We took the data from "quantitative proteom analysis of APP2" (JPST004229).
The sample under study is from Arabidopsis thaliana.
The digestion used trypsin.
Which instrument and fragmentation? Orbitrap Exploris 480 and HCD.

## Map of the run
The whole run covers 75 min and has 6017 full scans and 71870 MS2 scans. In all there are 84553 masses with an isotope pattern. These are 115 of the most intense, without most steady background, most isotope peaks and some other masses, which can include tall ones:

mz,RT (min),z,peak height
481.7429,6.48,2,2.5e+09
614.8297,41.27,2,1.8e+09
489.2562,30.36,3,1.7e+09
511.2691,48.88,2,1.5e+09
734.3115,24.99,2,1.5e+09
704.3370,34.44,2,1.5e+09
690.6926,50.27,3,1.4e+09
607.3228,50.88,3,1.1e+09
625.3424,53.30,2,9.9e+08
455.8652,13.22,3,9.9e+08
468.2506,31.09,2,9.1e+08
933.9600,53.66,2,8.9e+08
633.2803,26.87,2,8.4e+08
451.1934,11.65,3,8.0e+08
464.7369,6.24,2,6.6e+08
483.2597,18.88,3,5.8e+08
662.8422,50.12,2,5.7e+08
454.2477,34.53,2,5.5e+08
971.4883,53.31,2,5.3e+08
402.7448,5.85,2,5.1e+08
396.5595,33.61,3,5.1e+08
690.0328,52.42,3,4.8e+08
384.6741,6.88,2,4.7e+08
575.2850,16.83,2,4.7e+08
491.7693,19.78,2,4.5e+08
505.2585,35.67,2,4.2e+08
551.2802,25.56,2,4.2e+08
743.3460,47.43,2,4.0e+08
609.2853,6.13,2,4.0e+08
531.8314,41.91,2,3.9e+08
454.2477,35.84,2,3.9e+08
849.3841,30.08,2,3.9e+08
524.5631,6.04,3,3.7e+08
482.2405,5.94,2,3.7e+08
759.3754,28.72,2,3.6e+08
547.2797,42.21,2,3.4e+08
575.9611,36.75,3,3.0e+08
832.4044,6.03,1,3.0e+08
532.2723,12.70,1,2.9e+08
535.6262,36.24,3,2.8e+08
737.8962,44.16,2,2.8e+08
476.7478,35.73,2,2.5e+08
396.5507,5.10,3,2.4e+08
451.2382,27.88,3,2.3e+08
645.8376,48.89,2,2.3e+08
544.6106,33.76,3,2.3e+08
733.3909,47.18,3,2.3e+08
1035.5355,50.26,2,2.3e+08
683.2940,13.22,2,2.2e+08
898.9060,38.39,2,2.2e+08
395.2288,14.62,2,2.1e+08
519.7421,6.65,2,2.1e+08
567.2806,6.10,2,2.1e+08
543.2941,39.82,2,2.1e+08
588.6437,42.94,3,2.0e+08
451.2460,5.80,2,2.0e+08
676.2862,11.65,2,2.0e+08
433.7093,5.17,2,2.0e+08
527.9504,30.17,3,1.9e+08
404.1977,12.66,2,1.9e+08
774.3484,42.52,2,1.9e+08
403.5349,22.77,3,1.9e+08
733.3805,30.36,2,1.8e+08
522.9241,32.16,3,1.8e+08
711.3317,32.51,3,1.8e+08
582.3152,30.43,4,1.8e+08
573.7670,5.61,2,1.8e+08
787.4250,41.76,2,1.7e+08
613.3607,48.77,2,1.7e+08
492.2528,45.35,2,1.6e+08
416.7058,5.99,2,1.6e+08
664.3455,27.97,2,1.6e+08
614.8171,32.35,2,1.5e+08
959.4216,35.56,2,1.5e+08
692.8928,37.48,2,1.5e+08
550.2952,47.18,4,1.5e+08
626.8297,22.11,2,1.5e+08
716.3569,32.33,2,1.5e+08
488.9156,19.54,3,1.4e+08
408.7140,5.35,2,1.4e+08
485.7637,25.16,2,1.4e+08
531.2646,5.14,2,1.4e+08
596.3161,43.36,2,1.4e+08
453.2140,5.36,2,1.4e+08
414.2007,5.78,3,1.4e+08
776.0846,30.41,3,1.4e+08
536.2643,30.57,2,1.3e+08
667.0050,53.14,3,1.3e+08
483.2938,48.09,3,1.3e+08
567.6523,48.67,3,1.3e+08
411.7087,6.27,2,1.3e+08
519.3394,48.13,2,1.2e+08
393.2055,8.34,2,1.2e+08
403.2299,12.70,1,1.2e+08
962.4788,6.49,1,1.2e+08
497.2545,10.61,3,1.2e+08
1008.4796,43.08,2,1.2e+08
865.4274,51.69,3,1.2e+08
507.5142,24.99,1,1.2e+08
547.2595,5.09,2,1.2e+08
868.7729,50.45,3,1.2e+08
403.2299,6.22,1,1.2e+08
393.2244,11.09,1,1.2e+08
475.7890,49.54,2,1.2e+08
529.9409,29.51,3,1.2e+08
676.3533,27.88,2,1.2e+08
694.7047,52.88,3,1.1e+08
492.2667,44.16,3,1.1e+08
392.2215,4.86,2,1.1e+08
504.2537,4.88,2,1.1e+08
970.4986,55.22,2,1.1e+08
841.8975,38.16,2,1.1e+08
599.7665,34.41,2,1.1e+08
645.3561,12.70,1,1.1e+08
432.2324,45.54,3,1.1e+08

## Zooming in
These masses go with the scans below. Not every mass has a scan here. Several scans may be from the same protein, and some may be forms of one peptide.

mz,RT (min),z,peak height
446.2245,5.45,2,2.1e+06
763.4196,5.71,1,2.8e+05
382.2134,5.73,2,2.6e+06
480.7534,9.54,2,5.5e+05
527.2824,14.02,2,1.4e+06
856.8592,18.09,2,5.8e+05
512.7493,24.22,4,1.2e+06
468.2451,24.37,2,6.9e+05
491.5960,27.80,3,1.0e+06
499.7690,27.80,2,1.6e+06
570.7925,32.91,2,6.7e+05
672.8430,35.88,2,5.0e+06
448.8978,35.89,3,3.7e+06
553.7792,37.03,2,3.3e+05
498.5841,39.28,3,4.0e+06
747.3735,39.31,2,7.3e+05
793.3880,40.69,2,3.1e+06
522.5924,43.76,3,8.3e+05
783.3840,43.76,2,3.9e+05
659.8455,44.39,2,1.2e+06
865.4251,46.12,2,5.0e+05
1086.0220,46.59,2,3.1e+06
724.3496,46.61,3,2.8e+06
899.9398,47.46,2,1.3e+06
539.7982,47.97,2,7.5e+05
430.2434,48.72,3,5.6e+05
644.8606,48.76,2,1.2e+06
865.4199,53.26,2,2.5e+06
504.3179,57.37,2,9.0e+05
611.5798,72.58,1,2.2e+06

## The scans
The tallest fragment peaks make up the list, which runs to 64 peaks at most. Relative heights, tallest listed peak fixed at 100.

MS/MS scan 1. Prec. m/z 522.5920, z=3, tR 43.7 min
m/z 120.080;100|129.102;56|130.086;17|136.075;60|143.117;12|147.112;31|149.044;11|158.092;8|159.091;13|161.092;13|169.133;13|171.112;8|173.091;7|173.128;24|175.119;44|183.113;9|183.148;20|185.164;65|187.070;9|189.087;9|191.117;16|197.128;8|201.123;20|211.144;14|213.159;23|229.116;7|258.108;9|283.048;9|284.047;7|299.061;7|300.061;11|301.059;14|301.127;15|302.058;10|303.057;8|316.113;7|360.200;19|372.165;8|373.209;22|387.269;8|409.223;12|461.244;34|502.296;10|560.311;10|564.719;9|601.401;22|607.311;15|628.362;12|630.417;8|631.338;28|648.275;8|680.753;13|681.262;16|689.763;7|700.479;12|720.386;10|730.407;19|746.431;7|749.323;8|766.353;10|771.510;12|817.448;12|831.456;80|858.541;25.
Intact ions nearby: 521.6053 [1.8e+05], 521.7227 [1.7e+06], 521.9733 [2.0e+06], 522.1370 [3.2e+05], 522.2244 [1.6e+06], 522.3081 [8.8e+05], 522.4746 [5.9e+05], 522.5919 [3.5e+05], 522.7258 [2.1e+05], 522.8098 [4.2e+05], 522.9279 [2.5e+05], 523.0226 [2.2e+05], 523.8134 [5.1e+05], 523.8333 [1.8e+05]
Peptide call: YHAEFTPLFSPEK - very high
Source protein: Alpha-glucan phosphorylase 1 (PHS1, Q9LIB2)
Peaks accounted for: Imm-F at 120.080; Imm-Y at 136.075; y1-H2O at 129.102; y1 at 147.112; y3 at 373.209; y1-NH3 at 130.086; b2 at 301.127; y5 at 607.311; y7 at 817.448; y7++ at 409.223; y6 at 720.386; b6 at 749.323; b3 at 372.165; b5 at 648.275
Probably mixed in: LVTVEDIVR [z=2] - y1 at 175.119; b2 at 213.159; y3 at 387.269; y4 at 502.296; y5 at 631.338; y6 at 730.407; y7 at 831.456

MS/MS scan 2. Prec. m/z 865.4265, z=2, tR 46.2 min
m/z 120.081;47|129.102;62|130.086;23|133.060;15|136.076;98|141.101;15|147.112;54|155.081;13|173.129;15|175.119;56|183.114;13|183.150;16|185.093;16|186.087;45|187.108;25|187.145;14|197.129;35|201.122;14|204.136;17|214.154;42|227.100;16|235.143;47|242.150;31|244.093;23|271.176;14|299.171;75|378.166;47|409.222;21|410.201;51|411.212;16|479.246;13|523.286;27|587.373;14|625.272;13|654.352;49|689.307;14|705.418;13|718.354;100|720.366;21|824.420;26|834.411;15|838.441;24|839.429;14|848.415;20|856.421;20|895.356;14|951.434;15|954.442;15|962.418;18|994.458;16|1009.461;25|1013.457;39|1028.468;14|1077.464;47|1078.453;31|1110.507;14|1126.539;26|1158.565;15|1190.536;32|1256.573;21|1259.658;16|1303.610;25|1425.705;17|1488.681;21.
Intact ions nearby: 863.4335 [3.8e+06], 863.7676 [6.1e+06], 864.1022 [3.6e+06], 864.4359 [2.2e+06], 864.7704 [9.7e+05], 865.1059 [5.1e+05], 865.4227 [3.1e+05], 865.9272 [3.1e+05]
Peptide call: QLGQLLDEDPALM(+15.99)DR - very high
Source protein: Phragmoplastin DRP1E (DRP1E, Q9FNX5)
Peaks accounted for: y6 at 718.354; b3 at 299.171; y1 at 175.119; b4-NH3 at 410.201; y6-CH4SO at 654.352; a2 at 214.154; y9-CH4SO at 1013.457; y10 at 1190.536; b2 at 242.150; b5-NH3 at 523.286; y10-CH4SO at 1126.539; y11 at 1303.610; b4-H2O at 409.222; p-H2O++ at 856.421; y8 at 962.418; a3 at 271.176

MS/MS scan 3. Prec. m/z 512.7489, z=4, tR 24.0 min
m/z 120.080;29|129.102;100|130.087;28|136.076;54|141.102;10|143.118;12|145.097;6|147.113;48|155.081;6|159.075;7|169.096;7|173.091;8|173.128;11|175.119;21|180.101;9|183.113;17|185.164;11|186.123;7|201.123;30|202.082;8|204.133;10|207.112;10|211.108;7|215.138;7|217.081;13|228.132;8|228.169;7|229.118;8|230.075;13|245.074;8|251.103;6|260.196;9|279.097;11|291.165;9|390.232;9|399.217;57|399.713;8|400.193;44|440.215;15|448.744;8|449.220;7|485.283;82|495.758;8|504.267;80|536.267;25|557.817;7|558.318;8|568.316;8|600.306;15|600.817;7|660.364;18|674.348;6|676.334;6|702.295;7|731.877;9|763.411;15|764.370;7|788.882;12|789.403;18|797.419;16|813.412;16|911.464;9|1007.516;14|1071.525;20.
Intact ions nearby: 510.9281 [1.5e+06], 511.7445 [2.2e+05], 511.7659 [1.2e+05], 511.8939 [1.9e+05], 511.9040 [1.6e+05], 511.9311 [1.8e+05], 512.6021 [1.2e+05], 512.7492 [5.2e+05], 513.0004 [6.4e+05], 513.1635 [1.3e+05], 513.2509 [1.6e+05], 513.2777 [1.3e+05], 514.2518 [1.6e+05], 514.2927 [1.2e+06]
Peptide call: LNDEDYVKPAM(+15.99)QTHVGSK - high
Source protein: Metacaspase-4 (AMC4, O64517)
Peaks accounted for: y1-H2O at 129.102; y10-CH4SO++ at 504.267; Imm-Y at 136.076; y1 at 147.113; y1-NH3 at 130.087; y10++ at 536.267; y10 at 1071.525; y11++ at 600.306; y10-CH4SO at 1007.516; y14++ at 788.882; y4 at 390.232; y3 at 291.165; y11-CH4SO++ at 568.316; b2 at 228.132; b12-NH3++ at 702.295; b2-NH3 at 211.108

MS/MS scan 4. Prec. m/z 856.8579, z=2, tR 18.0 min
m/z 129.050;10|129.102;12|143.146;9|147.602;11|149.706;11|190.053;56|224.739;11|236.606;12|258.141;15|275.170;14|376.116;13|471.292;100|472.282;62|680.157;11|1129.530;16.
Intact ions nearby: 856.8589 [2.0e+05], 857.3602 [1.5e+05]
Peptide call: (+42.01)-M(+15.99)EGSGGDSGSM(+15.99)ATPVQK - high
Source protein: Glucose-1-phosphate adenylyltransferase (AT9943_LOCUS7322, A0A7G2EAR0)
Peaks accounted for: y4 at 471.292; b1 at 190.053; y2-NH3 at 258.141; y2 at 275.170; b3 at 376.116; y1-H2O at 129.102

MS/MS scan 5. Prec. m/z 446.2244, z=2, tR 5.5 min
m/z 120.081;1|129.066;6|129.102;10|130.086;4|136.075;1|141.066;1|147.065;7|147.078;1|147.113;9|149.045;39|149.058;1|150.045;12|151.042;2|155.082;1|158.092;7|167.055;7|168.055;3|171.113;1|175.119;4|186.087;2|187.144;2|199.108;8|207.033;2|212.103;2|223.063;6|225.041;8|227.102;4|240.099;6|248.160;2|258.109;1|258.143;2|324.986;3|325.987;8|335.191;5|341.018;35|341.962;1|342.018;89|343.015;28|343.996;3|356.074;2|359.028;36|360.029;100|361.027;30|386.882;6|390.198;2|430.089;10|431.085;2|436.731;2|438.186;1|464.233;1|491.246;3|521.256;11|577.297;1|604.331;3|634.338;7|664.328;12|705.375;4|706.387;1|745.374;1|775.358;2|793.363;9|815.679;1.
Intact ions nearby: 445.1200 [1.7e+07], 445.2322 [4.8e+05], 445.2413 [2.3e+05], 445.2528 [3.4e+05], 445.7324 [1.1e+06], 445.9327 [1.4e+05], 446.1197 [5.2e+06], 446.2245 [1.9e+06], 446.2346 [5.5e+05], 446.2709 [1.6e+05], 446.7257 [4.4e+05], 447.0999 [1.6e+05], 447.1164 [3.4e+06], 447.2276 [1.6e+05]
Peptide call: EQIGESTK - high
Source protein: Metacaspase-4 (AMC4, O64517) (or a close relative)
Peaks accounted for: y5 at 521.256; y1-H2O at 129.102; y1 at 147.113; y6 at 634.338; b2-H2O at 240.099; y3 at 335.191; y1-NH3 at 130.086; y2 at 248.160; y7-NH3 at 745.374; b2 at 258.109; y4 at 464.233

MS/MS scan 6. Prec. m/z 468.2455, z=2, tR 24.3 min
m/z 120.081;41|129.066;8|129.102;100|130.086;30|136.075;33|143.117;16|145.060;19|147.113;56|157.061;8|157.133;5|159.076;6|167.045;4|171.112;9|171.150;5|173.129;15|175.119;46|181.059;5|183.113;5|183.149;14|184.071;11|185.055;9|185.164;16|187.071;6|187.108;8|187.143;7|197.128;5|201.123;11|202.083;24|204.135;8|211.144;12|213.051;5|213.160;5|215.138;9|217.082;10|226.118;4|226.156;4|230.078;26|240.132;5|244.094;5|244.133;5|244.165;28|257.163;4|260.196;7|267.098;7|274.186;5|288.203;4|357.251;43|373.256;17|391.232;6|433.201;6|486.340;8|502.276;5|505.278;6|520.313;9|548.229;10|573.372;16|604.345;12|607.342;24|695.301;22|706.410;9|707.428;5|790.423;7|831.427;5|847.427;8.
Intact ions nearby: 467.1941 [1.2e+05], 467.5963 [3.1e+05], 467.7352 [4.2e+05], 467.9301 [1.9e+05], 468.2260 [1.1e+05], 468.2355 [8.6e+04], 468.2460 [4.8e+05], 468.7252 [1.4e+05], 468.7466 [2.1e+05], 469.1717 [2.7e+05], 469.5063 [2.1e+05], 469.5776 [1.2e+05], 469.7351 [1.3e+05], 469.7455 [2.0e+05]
Peptide call: NDVSYPIK - very high
Source protein: Alpha-glucan phosphorylase 1 (PHS1, Q9LIB2)
Peaks accounted for: y1-H2O at 129.102; y1 at 147.113; y3 at 357.251; Imm-Y at 136.075; y1-NH3 at 130.086; b2 at 230.078; y5 at 607.342; a2 at 202.083; y6 at 706.410; y4 at 520.313; y2 at 260.196; b2-NH3 at 213.051
Probably mixed in: SGGEVNFPK [z=2] - b2 at 145.060; y2 at 244.165; y3 at 391.232; y4 at 505.278; y5 at 604.345; y8 at 847.427

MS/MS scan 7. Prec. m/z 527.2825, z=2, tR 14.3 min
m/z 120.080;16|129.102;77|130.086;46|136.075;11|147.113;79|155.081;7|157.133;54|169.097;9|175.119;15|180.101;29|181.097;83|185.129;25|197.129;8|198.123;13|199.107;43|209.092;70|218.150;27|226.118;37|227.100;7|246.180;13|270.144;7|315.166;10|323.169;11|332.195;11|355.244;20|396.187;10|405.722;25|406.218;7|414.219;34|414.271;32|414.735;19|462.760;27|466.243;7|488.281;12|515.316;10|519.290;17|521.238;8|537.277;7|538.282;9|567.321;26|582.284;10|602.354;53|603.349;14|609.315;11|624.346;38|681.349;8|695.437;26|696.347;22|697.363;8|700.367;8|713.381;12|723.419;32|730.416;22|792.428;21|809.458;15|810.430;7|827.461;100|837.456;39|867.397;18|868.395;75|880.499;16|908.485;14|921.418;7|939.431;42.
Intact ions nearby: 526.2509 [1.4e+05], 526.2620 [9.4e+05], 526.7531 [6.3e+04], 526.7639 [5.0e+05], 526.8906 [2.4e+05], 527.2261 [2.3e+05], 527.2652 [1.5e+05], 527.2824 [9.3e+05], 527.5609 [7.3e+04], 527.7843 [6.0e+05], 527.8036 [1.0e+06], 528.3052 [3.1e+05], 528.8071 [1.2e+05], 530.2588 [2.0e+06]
Peptide call: EPPQSTPAVK - very high
Source protein: Light-harvesting complex-like protein 3 isotype 1, chloroplastic (LIL3.1, Q9SYX1)
Peaks accounted for: y8 at 827.461; y1 at 147.113; y1-H2O at 129.102; b2-H2O at 209.092; y6 at 602.354; y1-NH3 at 130.086; a2 at 199.107; y4 at 414.271; y9++ at 462.760; y8-NH3++ at 405.722; y7 at 730.416; y8-H2O at 809.458; y2 at 246.180; y7-NH3 at 713.381; internal PPQ at 323.169; internal PQSTPA at 582.284; y5 at 515.316; b5-H2O at 521.238; internal TPA at 270.144; b2 at 227.100; y8-NH3 at 810.430

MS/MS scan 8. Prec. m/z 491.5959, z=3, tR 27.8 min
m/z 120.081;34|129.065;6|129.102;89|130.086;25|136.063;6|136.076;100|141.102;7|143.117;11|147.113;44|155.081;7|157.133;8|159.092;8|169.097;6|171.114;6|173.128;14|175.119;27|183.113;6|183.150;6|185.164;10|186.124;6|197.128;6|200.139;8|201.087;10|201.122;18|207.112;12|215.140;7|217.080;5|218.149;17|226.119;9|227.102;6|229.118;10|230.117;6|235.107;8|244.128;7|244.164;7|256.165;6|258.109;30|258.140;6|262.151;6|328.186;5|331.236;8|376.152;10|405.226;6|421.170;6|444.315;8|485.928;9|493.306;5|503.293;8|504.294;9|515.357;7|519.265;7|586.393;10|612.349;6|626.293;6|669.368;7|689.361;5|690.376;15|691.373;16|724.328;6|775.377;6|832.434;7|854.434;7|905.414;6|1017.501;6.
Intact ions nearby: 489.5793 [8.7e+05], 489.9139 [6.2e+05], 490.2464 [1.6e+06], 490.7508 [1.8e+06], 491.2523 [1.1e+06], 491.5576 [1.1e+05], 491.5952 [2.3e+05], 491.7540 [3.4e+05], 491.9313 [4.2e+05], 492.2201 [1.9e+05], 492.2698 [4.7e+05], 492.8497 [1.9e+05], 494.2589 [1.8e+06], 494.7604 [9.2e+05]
Peptide call: KDLVIESHDAAFK - high or KDLVIESHDAFAK - very low
The order of two neighbouring residues is in doubt.
Source protein: Allene oxide synthase, chloroplastic (CYP74A, Q96242)
Peaks accounted for (first sequence): y1-H2O at 129.102; y1 at 147.113; Imm-F at 120.081; y1-NH3 at 130.086; b2-H2O at 226.119; p-NH3+++ at 485.928; b9++ at 519.265; b2 at 244.128; b2-NH3 at 227.102; y7 at 775.377; y3++ at 183.113; y9 at 1017.501

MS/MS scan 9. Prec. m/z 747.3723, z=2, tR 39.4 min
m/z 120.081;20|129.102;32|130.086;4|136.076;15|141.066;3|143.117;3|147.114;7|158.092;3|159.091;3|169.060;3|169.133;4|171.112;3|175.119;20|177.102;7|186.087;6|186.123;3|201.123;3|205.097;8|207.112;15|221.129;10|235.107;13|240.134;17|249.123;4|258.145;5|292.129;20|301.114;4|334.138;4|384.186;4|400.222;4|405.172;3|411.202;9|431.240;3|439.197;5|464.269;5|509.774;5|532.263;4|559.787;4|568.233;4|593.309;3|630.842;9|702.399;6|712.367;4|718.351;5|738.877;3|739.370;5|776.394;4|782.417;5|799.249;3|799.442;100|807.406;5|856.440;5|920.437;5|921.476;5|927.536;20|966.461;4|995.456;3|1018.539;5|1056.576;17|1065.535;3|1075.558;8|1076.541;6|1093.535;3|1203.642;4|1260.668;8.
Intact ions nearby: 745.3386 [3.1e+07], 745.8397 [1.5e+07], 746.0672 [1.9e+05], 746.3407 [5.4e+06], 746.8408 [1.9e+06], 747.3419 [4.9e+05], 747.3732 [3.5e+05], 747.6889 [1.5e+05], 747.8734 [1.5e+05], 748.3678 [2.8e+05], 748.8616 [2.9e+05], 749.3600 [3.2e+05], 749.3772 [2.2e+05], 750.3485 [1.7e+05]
Peptide call: IFDRADEFVPER - high
Source protein: Allene oxide synthase, chloroplastic (CYP74A, Q96242)
Peaks accounted for: y1 at 175.119; Imm-F at 120.081; b6 at 718.351; y6 at 776.394; y9++ at 559.787; y3-NH3 at 384.186; y1-NH3 at 158.092; b9 at 1093.535; a9 at 1065.535

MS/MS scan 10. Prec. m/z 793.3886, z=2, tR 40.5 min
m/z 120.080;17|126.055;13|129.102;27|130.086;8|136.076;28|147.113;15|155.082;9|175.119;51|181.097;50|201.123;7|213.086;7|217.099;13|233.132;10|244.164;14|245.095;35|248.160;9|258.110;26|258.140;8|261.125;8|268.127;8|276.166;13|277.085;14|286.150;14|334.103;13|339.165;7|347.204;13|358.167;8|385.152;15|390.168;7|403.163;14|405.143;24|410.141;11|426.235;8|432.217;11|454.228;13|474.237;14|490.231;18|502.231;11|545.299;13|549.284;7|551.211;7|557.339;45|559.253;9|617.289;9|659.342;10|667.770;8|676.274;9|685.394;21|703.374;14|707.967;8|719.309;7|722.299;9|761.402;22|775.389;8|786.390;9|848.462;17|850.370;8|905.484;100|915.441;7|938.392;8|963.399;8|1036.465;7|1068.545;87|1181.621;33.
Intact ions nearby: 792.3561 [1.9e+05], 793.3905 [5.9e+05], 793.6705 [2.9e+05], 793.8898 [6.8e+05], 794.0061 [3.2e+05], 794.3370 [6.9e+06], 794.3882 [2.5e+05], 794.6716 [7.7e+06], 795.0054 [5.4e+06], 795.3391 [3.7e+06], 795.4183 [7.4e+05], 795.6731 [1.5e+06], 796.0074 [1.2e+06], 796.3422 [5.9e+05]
Peptide call: AGEM(+15.99)LYGYQPLATR - very high
Source protein: Allene oxide synthase, chloroplastic (CYP74A, Q96242)
Peaks accounted for: y8 at 905.484; y9 at 1068.545; y1 at 175.119; y5 at 557.339; y10 at 1181.621; Imm-Y at 136.076; b3 at 258.110; b4 at 405.143; y6 at 685.394; y7 at 848.462; internal EM(+15.99) at 277.085; y2 at 276.166; y3 at 347.204; b5-CH4SO at 454.228; internal GEM(+15.99) at 334.103; internal M(+15.99)L-CO at 233.132; b6-CH4SO at 617.289; internal M(+15.99)L at 261.125; internal EM(+15.99)L at 390.168

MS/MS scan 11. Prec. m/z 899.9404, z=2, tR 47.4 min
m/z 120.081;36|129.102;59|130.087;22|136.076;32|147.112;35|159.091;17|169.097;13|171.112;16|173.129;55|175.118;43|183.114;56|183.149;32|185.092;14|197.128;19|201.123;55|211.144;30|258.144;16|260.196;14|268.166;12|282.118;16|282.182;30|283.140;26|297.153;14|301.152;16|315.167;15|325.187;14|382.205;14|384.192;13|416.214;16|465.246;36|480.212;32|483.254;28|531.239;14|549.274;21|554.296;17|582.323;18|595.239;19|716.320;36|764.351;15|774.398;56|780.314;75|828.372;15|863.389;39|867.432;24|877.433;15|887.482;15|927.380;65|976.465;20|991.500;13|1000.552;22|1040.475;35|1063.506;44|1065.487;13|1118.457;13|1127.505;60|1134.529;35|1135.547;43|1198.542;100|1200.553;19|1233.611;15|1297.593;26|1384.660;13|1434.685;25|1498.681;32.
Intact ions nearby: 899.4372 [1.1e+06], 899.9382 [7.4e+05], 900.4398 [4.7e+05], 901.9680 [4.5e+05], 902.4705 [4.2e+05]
Peptide call: VTVGGSVASLFGQDGM(+15.99)EK isolated at M+1 - very high
Source protein: Farnesoic acid carboxyl-O-methyltransferase (FAMT, Q9FYC4)
Peaks accounted for: y11 at 1198.542; y7 at 780.314; y8 at 927.380; y10 at 1127.505; y1-H2O at 129.102; b2-H2O at 183.114; a2 at 173.129; b2 at 201.123; y10-CH4SO at 1063.506; y8-CH4SO at 863.389; y7-CH4SO at 716.320; Imm-F at 120.081; y1 at 147.112; y9 at 1040.475; y4 at 480.212; y15 at 1498.681; b3-H2O at 282.182; b6-H2O at 483.254; y12 at 1297.593; y15-CH4SO at 1434.685; y1-NH3 at 130.087; b11-H2O at 1000.552; y5 at 595.239; b7-H2O at 582.323; internal VGGS at 301.152; y4-CH4SO at 416.214; internal VA at 171.112; y2-H2O at 258.144; y12-CH4SO at 1233.611; internal TVGG at 315.167; y5-CH4SO at 531.239; y13 at 1384.660

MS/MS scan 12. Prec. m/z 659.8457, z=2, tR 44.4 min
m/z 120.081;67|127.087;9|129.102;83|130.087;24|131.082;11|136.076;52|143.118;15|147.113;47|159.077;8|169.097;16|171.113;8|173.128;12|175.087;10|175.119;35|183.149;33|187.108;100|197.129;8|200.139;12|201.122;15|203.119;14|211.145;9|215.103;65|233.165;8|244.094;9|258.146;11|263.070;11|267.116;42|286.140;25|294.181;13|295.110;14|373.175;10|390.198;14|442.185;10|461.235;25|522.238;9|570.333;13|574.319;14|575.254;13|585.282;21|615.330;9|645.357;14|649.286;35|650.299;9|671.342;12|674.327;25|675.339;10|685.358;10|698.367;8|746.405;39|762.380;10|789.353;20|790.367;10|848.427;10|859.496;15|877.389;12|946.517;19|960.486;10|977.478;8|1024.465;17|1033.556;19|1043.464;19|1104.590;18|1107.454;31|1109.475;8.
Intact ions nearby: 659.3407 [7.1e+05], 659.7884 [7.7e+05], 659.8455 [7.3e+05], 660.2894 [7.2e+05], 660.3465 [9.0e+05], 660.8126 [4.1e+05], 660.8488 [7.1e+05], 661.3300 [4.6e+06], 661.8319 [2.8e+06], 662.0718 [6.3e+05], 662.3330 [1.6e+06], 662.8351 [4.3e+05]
Peptide call: DVASSITAIANEK - very high
Source protein: Eukaryotic translation initiation factor 3 subunit J (At5g37475, Q8GRX2)
Peaks accounted for: a2 at 187.108; y1-H2O at 129.102; b2 at 215.103; y1 at 147.113; y7 at 746.405; b3 at 286.140; y4 at 461.235; y1-NH3 at 130.087; y10 at 1033.556; y9 at 946.517; y11 at 1104.590; y8 at 859.496; y6 at 645.357; y3 at 390.198; y5 at 574.319; a3 at 258.146; b4 at 373.175

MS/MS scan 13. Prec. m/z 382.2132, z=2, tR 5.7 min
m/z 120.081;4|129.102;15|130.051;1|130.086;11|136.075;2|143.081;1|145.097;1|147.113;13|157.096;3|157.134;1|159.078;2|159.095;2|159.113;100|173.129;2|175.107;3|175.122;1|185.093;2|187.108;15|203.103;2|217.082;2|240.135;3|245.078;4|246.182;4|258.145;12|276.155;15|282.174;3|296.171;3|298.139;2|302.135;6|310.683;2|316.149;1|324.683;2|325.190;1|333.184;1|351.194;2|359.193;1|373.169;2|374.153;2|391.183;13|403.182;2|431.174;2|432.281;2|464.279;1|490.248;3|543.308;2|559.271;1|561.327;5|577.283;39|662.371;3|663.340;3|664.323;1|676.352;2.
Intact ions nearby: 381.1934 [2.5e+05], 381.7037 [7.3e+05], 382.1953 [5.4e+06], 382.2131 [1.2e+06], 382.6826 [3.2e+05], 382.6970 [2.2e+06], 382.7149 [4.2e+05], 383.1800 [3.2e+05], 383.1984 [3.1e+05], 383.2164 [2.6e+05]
Peptide call: TTESVVK - high
Source protein: Light-harvesting complex-like protein 3 isotype 1, chloroplastic (LIL3.1, Q9SYX1)
Peaks accounted for: y1-H2O at 129.102; y1 at 147.113; y1-NH3 at 130.086; y5 at 561.327; y2 at 246.182; y6 at 662.371; a2 at 175.107; y4 at 432.281; b2 at 203.103; y5-H2O at 543.308; b2-H2O at 185.093

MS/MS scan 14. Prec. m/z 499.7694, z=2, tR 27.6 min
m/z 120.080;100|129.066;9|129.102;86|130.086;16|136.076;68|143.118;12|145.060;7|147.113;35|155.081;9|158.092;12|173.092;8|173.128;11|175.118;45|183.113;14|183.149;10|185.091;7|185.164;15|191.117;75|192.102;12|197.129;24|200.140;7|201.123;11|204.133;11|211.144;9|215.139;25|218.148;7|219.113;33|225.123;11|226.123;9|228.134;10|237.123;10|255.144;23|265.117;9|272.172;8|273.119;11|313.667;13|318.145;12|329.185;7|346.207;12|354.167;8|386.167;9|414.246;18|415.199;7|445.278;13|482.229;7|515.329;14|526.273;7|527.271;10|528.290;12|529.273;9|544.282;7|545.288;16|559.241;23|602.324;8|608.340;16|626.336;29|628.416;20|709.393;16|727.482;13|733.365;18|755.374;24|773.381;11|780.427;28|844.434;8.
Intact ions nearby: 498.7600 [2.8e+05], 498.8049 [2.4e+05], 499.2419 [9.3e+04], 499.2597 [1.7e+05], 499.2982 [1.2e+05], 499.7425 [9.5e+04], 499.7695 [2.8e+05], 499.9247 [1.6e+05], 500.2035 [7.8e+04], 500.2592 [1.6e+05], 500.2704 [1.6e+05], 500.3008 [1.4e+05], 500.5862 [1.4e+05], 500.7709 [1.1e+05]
Peptide call: AFATYVQAK - very high
Source protein: Alpha-glucan phosphorylase 1 (PHS1, Q9LIB2)
Peaks accounted for: Imm-F at 120.080; y1-H2O at 129.102; a2 at 191.117; Imm-Y at 136.076; y1 at 147.113; b2 at 219.113; y7 at 780.427; y1-NH3 at 130.086; y6 at 709.393; y5 at 608.340; y4 at 445.278; y3 at 346.207; y2-NH3 at 201.123; y2 at 218.148; y2-H2O at 200.140; y3-NH3 at 329.185
Probably mixed in: SGQVLIVQR [z=2] - b2 at 145.060; y1 at 175.118; b3 at 273.119; y4 at 515.329; y5 at 628.416; y6 at 727.482

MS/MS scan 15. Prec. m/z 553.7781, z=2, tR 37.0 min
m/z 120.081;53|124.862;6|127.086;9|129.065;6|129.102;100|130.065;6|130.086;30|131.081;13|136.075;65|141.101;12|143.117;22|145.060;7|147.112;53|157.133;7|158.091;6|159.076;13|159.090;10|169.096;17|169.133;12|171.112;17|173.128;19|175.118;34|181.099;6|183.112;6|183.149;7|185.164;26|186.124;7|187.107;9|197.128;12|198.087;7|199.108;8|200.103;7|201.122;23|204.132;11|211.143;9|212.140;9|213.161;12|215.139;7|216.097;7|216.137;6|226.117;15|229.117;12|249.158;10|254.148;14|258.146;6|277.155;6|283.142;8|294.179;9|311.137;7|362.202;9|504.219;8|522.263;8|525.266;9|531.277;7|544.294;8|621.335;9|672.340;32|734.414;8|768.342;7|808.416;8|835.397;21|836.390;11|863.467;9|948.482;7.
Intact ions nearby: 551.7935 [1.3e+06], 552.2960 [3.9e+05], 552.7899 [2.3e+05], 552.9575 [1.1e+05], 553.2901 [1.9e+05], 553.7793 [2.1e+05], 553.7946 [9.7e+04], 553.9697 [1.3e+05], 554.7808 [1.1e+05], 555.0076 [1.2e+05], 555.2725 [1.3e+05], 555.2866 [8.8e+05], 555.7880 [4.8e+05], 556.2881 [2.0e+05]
Peptide call: ASLYFYNTK - very high
Source protein: Cysteine desulfurase 1, chloroplastic (NFS2, Q93WX6)
Peaks accounted for: y1-H2O at 129.102; Imm-Y at 136.075; Imm-F at 120.081; y1 at 147.112; y5 at 672.340; y1-NH3 at 130.086; y6 at 835.397; b3-H2O at 254.148; b2 at 159.076; a2 at 131.081; y4 at 525.266; y3 at 362.202; y7 at 948.482

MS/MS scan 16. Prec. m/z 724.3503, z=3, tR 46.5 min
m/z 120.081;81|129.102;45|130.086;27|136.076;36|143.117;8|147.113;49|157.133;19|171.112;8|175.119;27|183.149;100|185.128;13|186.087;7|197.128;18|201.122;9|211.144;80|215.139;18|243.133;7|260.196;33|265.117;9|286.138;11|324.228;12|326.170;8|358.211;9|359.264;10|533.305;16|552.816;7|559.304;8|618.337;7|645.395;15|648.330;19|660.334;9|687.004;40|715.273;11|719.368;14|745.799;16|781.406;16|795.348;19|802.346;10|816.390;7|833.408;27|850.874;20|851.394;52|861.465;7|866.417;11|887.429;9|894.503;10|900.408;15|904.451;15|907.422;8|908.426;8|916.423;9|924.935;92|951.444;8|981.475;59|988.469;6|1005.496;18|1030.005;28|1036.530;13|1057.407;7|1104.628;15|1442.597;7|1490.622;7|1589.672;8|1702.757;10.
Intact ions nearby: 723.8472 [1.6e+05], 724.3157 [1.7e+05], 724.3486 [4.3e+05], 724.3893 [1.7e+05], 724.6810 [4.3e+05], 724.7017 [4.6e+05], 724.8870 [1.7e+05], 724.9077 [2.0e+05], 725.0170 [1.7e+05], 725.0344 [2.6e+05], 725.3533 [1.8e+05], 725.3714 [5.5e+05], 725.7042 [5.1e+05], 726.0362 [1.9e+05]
Peptide call: ALAGQTNESFFTANADALSSR - high
Source protein: 5-methyltetrahydropteroyltriglutamate--homocysteine methyltransferase 2 (MS2, Q9SRV5)
Peaks accounted for: Imm-F at 120.081; y1 at 175.119; y8 at 833.408; y6 at 648.330; a2 at 157.133; y10 at 1005.496; y5 at 533.305; y9 at 904.451; y7 at 719.368; b2 at 185.128; y9-NH3 at 887.429; y8-NH3 at 816.390; y10-NH3 at 988.469

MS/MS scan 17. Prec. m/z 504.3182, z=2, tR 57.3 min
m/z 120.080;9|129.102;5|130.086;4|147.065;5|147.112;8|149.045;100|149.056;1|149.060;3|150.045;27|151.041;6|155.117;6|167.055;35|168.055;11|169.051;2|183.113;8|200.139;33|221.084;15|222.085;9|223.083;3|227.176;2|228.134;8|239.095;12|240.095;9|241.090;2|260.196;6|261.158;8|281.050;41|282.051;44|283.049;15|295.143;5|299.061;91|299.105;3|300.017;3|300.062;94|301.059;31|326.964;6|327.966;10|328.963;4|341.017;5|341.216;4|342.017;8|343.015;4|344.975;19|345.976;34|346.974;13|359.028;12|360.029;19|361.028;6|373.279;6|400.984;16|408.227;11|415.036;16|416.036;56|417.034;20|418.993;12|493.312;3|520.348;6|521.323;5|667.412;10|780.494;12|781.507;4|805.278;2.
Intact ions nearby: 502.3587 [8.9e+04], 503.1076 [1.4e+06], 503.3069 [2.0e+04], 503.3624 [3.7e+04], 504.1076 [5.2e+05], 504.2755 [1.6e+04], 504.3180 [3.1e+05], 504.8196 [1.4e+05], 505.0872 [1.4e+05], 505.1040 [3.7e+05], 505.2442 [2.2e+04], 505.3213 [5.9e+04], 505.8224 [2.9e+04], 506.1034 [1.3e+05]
Peptide call: NLLFFLLK - high
Source protein: Allene oxide synthase, chloroplastic (CYP74A, Q96242)
Peaks accounted for: a2 at 200.139; y6 at 780.494; y5 at 667.412; Imm-F at 120.080; b2 at 228.134; y1 at 147.112; y3 at 373.279; y2 at 260.196; y4 at 520.348; y1-H2O at 129.102; y1-NH3 at 130.086; b3 at 341.216

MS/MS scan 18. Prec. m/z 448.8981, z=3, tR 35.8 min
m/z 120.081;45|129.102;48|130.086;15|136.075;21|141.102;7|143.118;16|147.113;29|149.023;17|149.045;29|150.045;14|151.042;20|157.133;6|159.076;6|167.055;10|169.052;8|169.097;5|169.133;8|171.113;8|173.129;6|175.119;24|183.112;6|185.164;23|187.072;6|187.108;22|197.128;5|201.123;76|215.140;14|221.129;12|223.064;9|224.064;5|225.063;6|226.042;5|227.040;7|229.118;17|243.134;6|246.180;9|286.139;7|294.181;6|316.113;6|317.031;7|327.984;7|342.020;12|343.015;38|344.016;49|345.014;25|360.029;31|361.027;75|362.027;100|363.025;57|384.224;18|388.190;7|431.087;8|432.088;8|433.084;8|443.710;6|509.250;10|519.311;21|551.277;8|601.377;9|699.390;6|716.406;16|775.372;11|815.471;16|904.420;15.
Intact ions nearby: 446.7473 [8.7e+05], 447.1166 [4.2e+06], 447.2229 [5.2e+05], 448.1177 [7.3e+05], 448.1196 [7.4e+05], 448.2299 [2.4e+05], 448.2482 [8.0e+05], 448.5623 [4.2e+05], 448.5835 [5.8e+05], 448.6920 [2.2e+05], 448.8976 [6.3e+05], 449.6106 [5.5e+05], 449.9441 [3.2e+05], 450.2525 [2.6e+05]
Relative to scan 8, the neutral mass is about 128.09 Da lighter. Shared peaks include scan 8's y1, y3++ and y7.
Peptide call: DLVIESHDAAFK - very high
Source protein: Allene oxide synthase, chloroplastic (CYP74A, Q96242)
Peaks accounted for: a2 at 201.123; y1-H2O at 129.102; Imm-F at 120.081; y1 at 147.113; b2 at 229.118; y8 at 904.420; y1-NH3 at 130.086; y7 at 775.372; y9++ at 509.250; y5 at 551.277; y7++ at 388.190; y8-H2O++ at 443.710; y2 at 294.181; y3++ at 183.112

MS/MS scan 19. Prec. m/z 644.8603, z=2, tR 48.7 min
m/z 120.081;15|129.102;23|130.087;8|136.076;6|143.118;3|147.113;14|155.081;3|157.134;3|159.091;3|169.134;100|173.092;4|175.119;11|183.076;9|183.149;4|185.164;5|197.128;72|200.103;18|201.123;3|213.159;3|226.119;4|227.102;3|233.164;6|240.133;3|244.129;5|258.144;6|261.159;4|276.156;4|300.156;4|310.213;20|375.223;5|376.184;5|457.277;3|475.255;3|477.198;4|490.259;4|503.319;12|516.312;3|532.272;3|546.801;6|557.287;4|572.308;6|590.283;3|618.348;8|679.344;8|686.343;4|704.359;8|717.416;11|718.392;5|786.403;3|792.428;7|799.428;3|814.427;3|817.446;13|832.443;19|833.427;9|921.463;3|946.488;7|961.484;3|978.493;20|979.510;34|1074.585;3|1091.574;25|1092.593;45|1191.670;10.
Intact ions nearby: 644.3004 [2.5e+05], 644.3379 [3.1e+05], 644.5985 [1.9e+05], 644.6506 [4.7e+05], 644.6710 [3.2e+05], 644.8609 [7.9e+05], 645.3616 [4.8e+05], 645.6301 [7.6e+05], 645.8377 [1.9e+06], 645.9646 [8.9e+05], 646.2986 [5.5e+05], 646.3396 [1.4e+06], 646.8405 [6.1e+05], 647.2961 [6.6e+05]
Peptide call: PVLFDVDKVEK - very high
Source protein: Allene oxide synthase, chloroplastic (CYP74A, Q96242)
Peaks accounted for: a2 at 169.134; b2 at 197.128; y9 at 1092.593; y8 at 979.510; y1-H2O at 129.102; b3 at 310.213; y7 at 832.443; Imm-F at 120.081; y1 at 147.113; y4 at 503.319; y6 at 717.416; y10 at 1191.670; y1-NH3 at 130.087; y5 at 618.348; y9++ at 546.801; y2-H2O at 258.144; internal LF-CO at 233.164; b5 at 572.308; internal LFD at 376.184; internal DK at 244.129; internal VL-CO at 185.164; y3 at 375.223; y8++ at 490.259; y2 at 276.156; internal LF at 261.159; internal FDVD at 477.198; y9-H2O at 1074.585; b7 at 786.403; internal VLFD at 475.255; y7-H2O at 814.427; internal VL at 213.159; b4 at 457.277

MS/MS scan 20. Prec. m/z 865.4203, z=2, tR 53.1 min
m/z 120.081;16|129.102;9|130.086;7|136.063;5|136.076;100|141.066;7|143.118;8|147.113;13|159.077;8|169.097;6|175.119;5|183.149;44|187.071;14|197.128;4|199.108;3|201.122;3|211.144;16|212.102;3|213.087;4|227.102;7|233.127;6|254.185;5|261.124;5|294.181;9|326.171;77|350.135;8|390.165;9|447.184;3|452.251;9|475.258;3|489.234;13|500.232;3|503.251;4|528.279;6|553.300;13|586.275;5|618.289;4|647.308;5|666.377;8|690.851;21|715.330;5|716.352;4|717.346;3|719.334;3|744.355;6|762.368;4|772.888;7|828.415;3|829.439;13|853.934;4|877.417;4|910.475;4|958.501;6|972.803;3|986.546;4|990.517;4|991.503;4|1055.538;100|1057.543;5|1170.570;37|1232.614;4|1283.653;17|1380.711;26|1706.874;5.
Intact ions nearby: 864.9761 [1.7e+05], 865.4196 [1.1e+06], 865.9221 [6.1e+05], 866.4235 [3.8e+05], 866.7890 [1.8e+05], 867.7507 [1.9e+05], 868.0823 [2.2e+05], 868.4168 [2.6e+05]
Peptide call: GEYPLDPEYLTSAFK - very high
Source protein: Farnesoic acid carboxyl-O-methyltransferase (FAMT, Q9FYC4)
Peaks accounted for: Imm-Y at 136.076; y9 at 1055.538; internal PLD at 326.171; internal PL-CO at 183.149; y10 at 1170.570; y12 at 1380.711; y12++ at 690.851; y11 at 1283.653; Imm-F at 120.081; internal PL at 211.144; b2 at 187.071; y1 at 147.113; y5 at 553.300; internal YPLD at 489.234; y7 at 829.439; y1-H2O at 129.102; y2 at 294.181; internal EYP at 390.165; y4 at 452.251; b3 at 350.135; y6 at 666.377; a2 at 159.077; internal PE at 227.102; y1-NH3 at 130.086; y9++ at 528.279; y8 at 958.501; internal YP-CO at 233.127; internal YP at 261.124; internal PLDPEY at 715.330; internal EYPL at 503.251; internal DP at 213.087; internal PE-CO at 199.108; b4 at 447.184

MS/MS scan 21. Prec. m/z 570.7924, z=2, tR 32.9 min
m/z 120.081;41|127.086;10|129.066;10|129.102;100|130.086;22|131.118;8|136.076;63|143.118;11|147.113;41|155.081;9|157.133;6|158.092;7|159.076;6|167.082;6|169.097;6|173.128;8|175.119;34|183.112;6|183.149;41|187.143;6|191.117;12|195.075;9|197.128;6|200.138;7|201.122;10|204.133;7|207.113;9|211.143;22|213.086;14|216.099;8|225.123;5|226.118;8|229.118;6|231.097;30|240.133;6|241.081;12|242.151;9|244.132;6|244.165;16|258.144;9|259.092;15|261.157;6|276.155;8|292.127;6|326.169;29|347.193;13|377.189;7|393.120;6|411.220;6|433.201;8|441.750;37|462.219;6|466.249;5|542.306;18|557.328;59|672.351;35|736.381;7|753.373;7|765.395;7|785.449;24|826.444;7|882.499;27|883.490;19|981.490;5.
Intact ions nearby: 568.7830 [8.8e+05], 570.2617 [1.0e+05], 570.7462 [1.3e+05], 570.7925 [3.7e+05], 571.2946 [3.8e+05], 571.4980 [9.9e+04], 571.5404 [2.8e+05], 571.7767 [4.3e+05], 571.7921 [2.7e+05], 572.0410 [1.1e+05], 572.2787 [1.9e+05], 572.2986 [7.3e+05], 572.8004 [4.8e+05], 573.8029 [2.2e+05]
Peptide call: EEPLDPIAEK - very high
Source protein: Eukaryotic translation initiation factor 3 subunit J (At5g37475, Q8GRX2)
Peaks accounted for: y1-H2O at 129.102; y5 at 557.328; y1 at 147.113; y8++ at 441.750; y6 at 672.351; a2 at 231.097; internal PLD at 326.169; y8 at 882.499; y1-NH3 at 130.086; b2 at 259.092; y3 at 347.193; b2-H2O at 241.081; y2-H2O at 258.144; y2 at 276.155

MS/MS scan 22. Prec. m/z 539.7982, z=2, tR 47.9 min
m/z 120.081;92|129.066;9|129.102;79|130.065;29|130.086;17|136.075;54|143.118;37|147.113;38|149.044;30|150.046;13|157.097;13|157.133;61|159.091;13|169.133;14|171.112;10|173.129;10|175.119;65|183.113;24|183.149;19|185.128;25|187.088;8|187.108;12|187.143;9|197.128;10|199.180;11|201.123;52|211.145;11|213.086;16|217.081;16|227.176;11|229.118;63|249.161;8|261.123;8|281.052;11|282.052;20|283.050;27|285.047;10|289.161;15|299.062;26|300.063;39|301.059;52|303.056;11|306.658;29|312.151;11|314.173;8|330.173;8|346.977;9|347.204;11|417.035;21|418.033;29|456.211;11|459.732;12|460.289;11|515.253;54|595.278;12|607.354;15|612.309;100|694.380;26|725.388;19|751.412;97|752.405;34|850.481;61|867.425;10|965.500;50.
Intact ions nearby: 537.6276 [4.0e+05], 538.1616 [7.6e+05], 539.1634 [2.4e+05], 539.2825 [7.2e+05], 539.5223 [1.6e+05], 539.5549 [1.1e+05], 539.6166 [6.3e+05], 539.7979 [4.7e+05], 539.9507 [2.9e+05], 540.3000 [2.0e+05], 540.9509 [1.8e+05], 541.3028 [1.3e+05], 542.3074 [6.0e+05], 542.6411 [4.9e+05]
Peptide call: IDVGSFLTAR - very high
Source protein: Farnesoic acid carboxyl-O-methyltransferase (FAMT, Q9FYC4)
Peaks accounted for: y7 at 751.412; Imm-F at 120.081; y1 at 175.119; b2 at 229.118; y8 at 850.481; a2 at 201.123; y9 at 965.500; y6 at 694.380; y5 at 607.354; y4 at 460.289; y3 at 347.204; y3-NH3 at 330.173

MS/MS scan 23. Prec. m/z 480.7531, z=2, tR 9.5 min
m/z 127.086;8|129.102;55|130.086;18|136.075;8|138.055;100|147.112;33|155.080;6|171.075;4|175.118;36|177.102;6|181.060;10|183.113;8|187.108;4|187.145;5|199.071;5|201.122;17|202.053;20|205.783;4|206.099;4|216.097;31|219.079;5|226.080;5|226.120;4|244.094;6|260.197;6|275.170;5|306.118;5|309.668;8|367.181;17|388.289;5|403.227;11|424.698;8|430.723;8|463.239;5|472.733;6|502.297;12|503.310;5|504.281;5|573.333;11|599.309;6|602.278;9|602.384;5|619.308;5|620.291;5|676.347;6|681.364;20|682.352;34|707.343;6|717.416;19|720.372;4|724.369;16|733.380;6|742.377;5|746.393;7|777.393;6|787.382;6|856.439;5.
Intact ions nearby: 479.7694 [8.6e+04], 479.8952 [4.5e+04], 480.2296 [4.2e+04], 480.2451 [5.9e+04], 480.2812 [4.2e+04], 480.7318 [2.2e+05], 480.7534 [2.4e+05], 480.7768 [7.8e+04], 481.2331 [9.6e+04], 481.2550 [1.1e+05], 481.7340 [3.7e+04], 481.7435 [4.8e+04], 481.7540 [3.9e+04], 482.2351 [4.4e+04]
Peptide call: NEDVDKLK - very high
Source protein: Light-harvesting complex-like protein 3 isotype 1, chloroplastic (LIL3.1, Q9SYX1)
Peaks accounted for: y1-H2O at 129.102; y1 at 147.112; a2 at 216.097; y6 at 717.416; y1-NH3 at 130.086; b2 at 244.094; y2 at 260.197; y4 at 503.310; y5 at 602.384; y3 at 388.289; b2-H2O at 226.080

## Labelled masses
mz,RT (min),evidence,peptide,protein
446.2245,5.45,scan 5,EQIGESTK,AMC4 (or a close relative)
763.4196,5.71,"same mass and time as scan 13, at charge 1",TTESVVK,LIL3.1
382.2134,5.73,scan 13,TTESVVK,LIL3.1
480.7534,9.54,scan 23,NEDVDKLK,LIL3.1
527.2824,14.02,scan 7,EPPQSTPAVK,LIL3.1
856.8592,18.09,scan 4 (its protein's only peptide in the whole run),(+42.01)-M(+15.99)EGSGGDSGSM(+15.99)ATPVQK,Glucose-1-phosphate adenylyltransferase (A0A7G2EAR0) (rests on one peptide)
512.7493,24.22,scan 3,LNDEDYVKPAM(+15.99)QTHVGSK,AMC4
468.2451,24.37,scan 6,NDVSYPIK,PHS1
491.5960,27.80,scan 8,KDLVIESHDAAFK,CYP74A
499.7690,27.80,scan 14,AFATYVQAK,PHS1
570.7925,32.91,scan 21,EEPLDPIAEK,Eukaryotic translation initiation factor 3 subunit J (Q8GRX2)
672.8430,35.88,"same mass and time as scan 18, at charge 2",DLVIESHDAAFK,CYP74A
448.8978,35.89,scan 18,DLVIESHDAAFK,CYP74A
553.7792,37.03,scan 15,ASLYFYNTK,NFS2
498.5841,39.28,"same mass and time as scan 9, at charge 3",IFDRADEFVPER,CYP74A
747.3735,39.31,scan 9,IFDRADEFVPER,CYP74A
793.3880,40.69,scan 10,AGEM(+15.99)LYGYQPLATR,CYP74A
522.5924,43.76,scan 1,YHAEFTPLFSPEK,PHS1
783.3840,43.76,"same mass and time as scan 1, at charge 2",YHAEFTPLFSPEK,PHS1
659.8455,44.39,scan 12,DVASSITAIANEK,Eukaryotic translation initiation factor 3 subunit J (Q8GRX2)
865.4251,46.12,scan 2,QLGQLLDEDPALM(+15.99)DR,DRP1E
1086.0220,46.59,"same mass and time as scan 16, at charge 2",ALAGQTNESFFTANADALSSR,MS2
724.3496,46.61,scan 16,ALAGQTNESFFTANADALSSR,MS2
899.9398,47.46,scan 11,VTVGGSVASLFGQDGM(+15.99)EK isolated at M+1,FAMT
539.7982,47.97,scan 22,IDVGSFLTAR,FAMT
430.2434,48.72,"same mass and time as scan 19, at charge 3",PVLFDVDKVEK,CYP74A
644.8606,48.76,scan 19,PVLFDVDKVEK,CYP74A
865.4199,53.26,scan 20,GEYPLDPEYLTSAFK,FAMT
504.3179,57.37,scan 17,NLLFFLLK,CYP74A
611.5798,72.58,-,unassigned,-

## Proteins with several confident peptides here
- Scans 1, 6 and 14: 3 peptides of Alpha-glucan phosphorylase 1 (PHS1, Q9LIB2). These scans cover residues 102-114, 263-270 and 737-745 of its 962 residues.
- Scans 3 and 5: 2 peptides of Metacaspase-4 (AMC4, O64517). These scans cover residues 150-157 and 303-320 of its 418 residues. 1 of the peptides could also come from a close relative.
- Scans 7, 13 and 23: 3 peptides of Light-harvesting complex-like protein 3 isotype 1, chloroplastic (LIL3.1, Q9SYX1). These scans cover residues 67-76, 95-101 and 225-232 of its 262 residues.
- Scans 8, 9, 10, 17, 18 and 19: 6 peptides of Allene oxide synthase, chloroplastic (CYP74A, Q96242). These scans cover residues 123-133, 169-176, 397-409, 412-425 and 429-440 of its 518 residues.
- Scans 11, 20 and 22: 3 peptides of Farnesoic acid carboxyl-O-methyltransferase (FAMT, Q9FYC4). These scans cover residues 184-193 and 284-316 of its 348 residues.
- Scans 12 and 21: 2 peptides of Eukaryotic translation initiation factor 3 subunit J (At5g37475, Q8GRX2). These scans cover residues 80-89 and 170-182 of its 225 residues.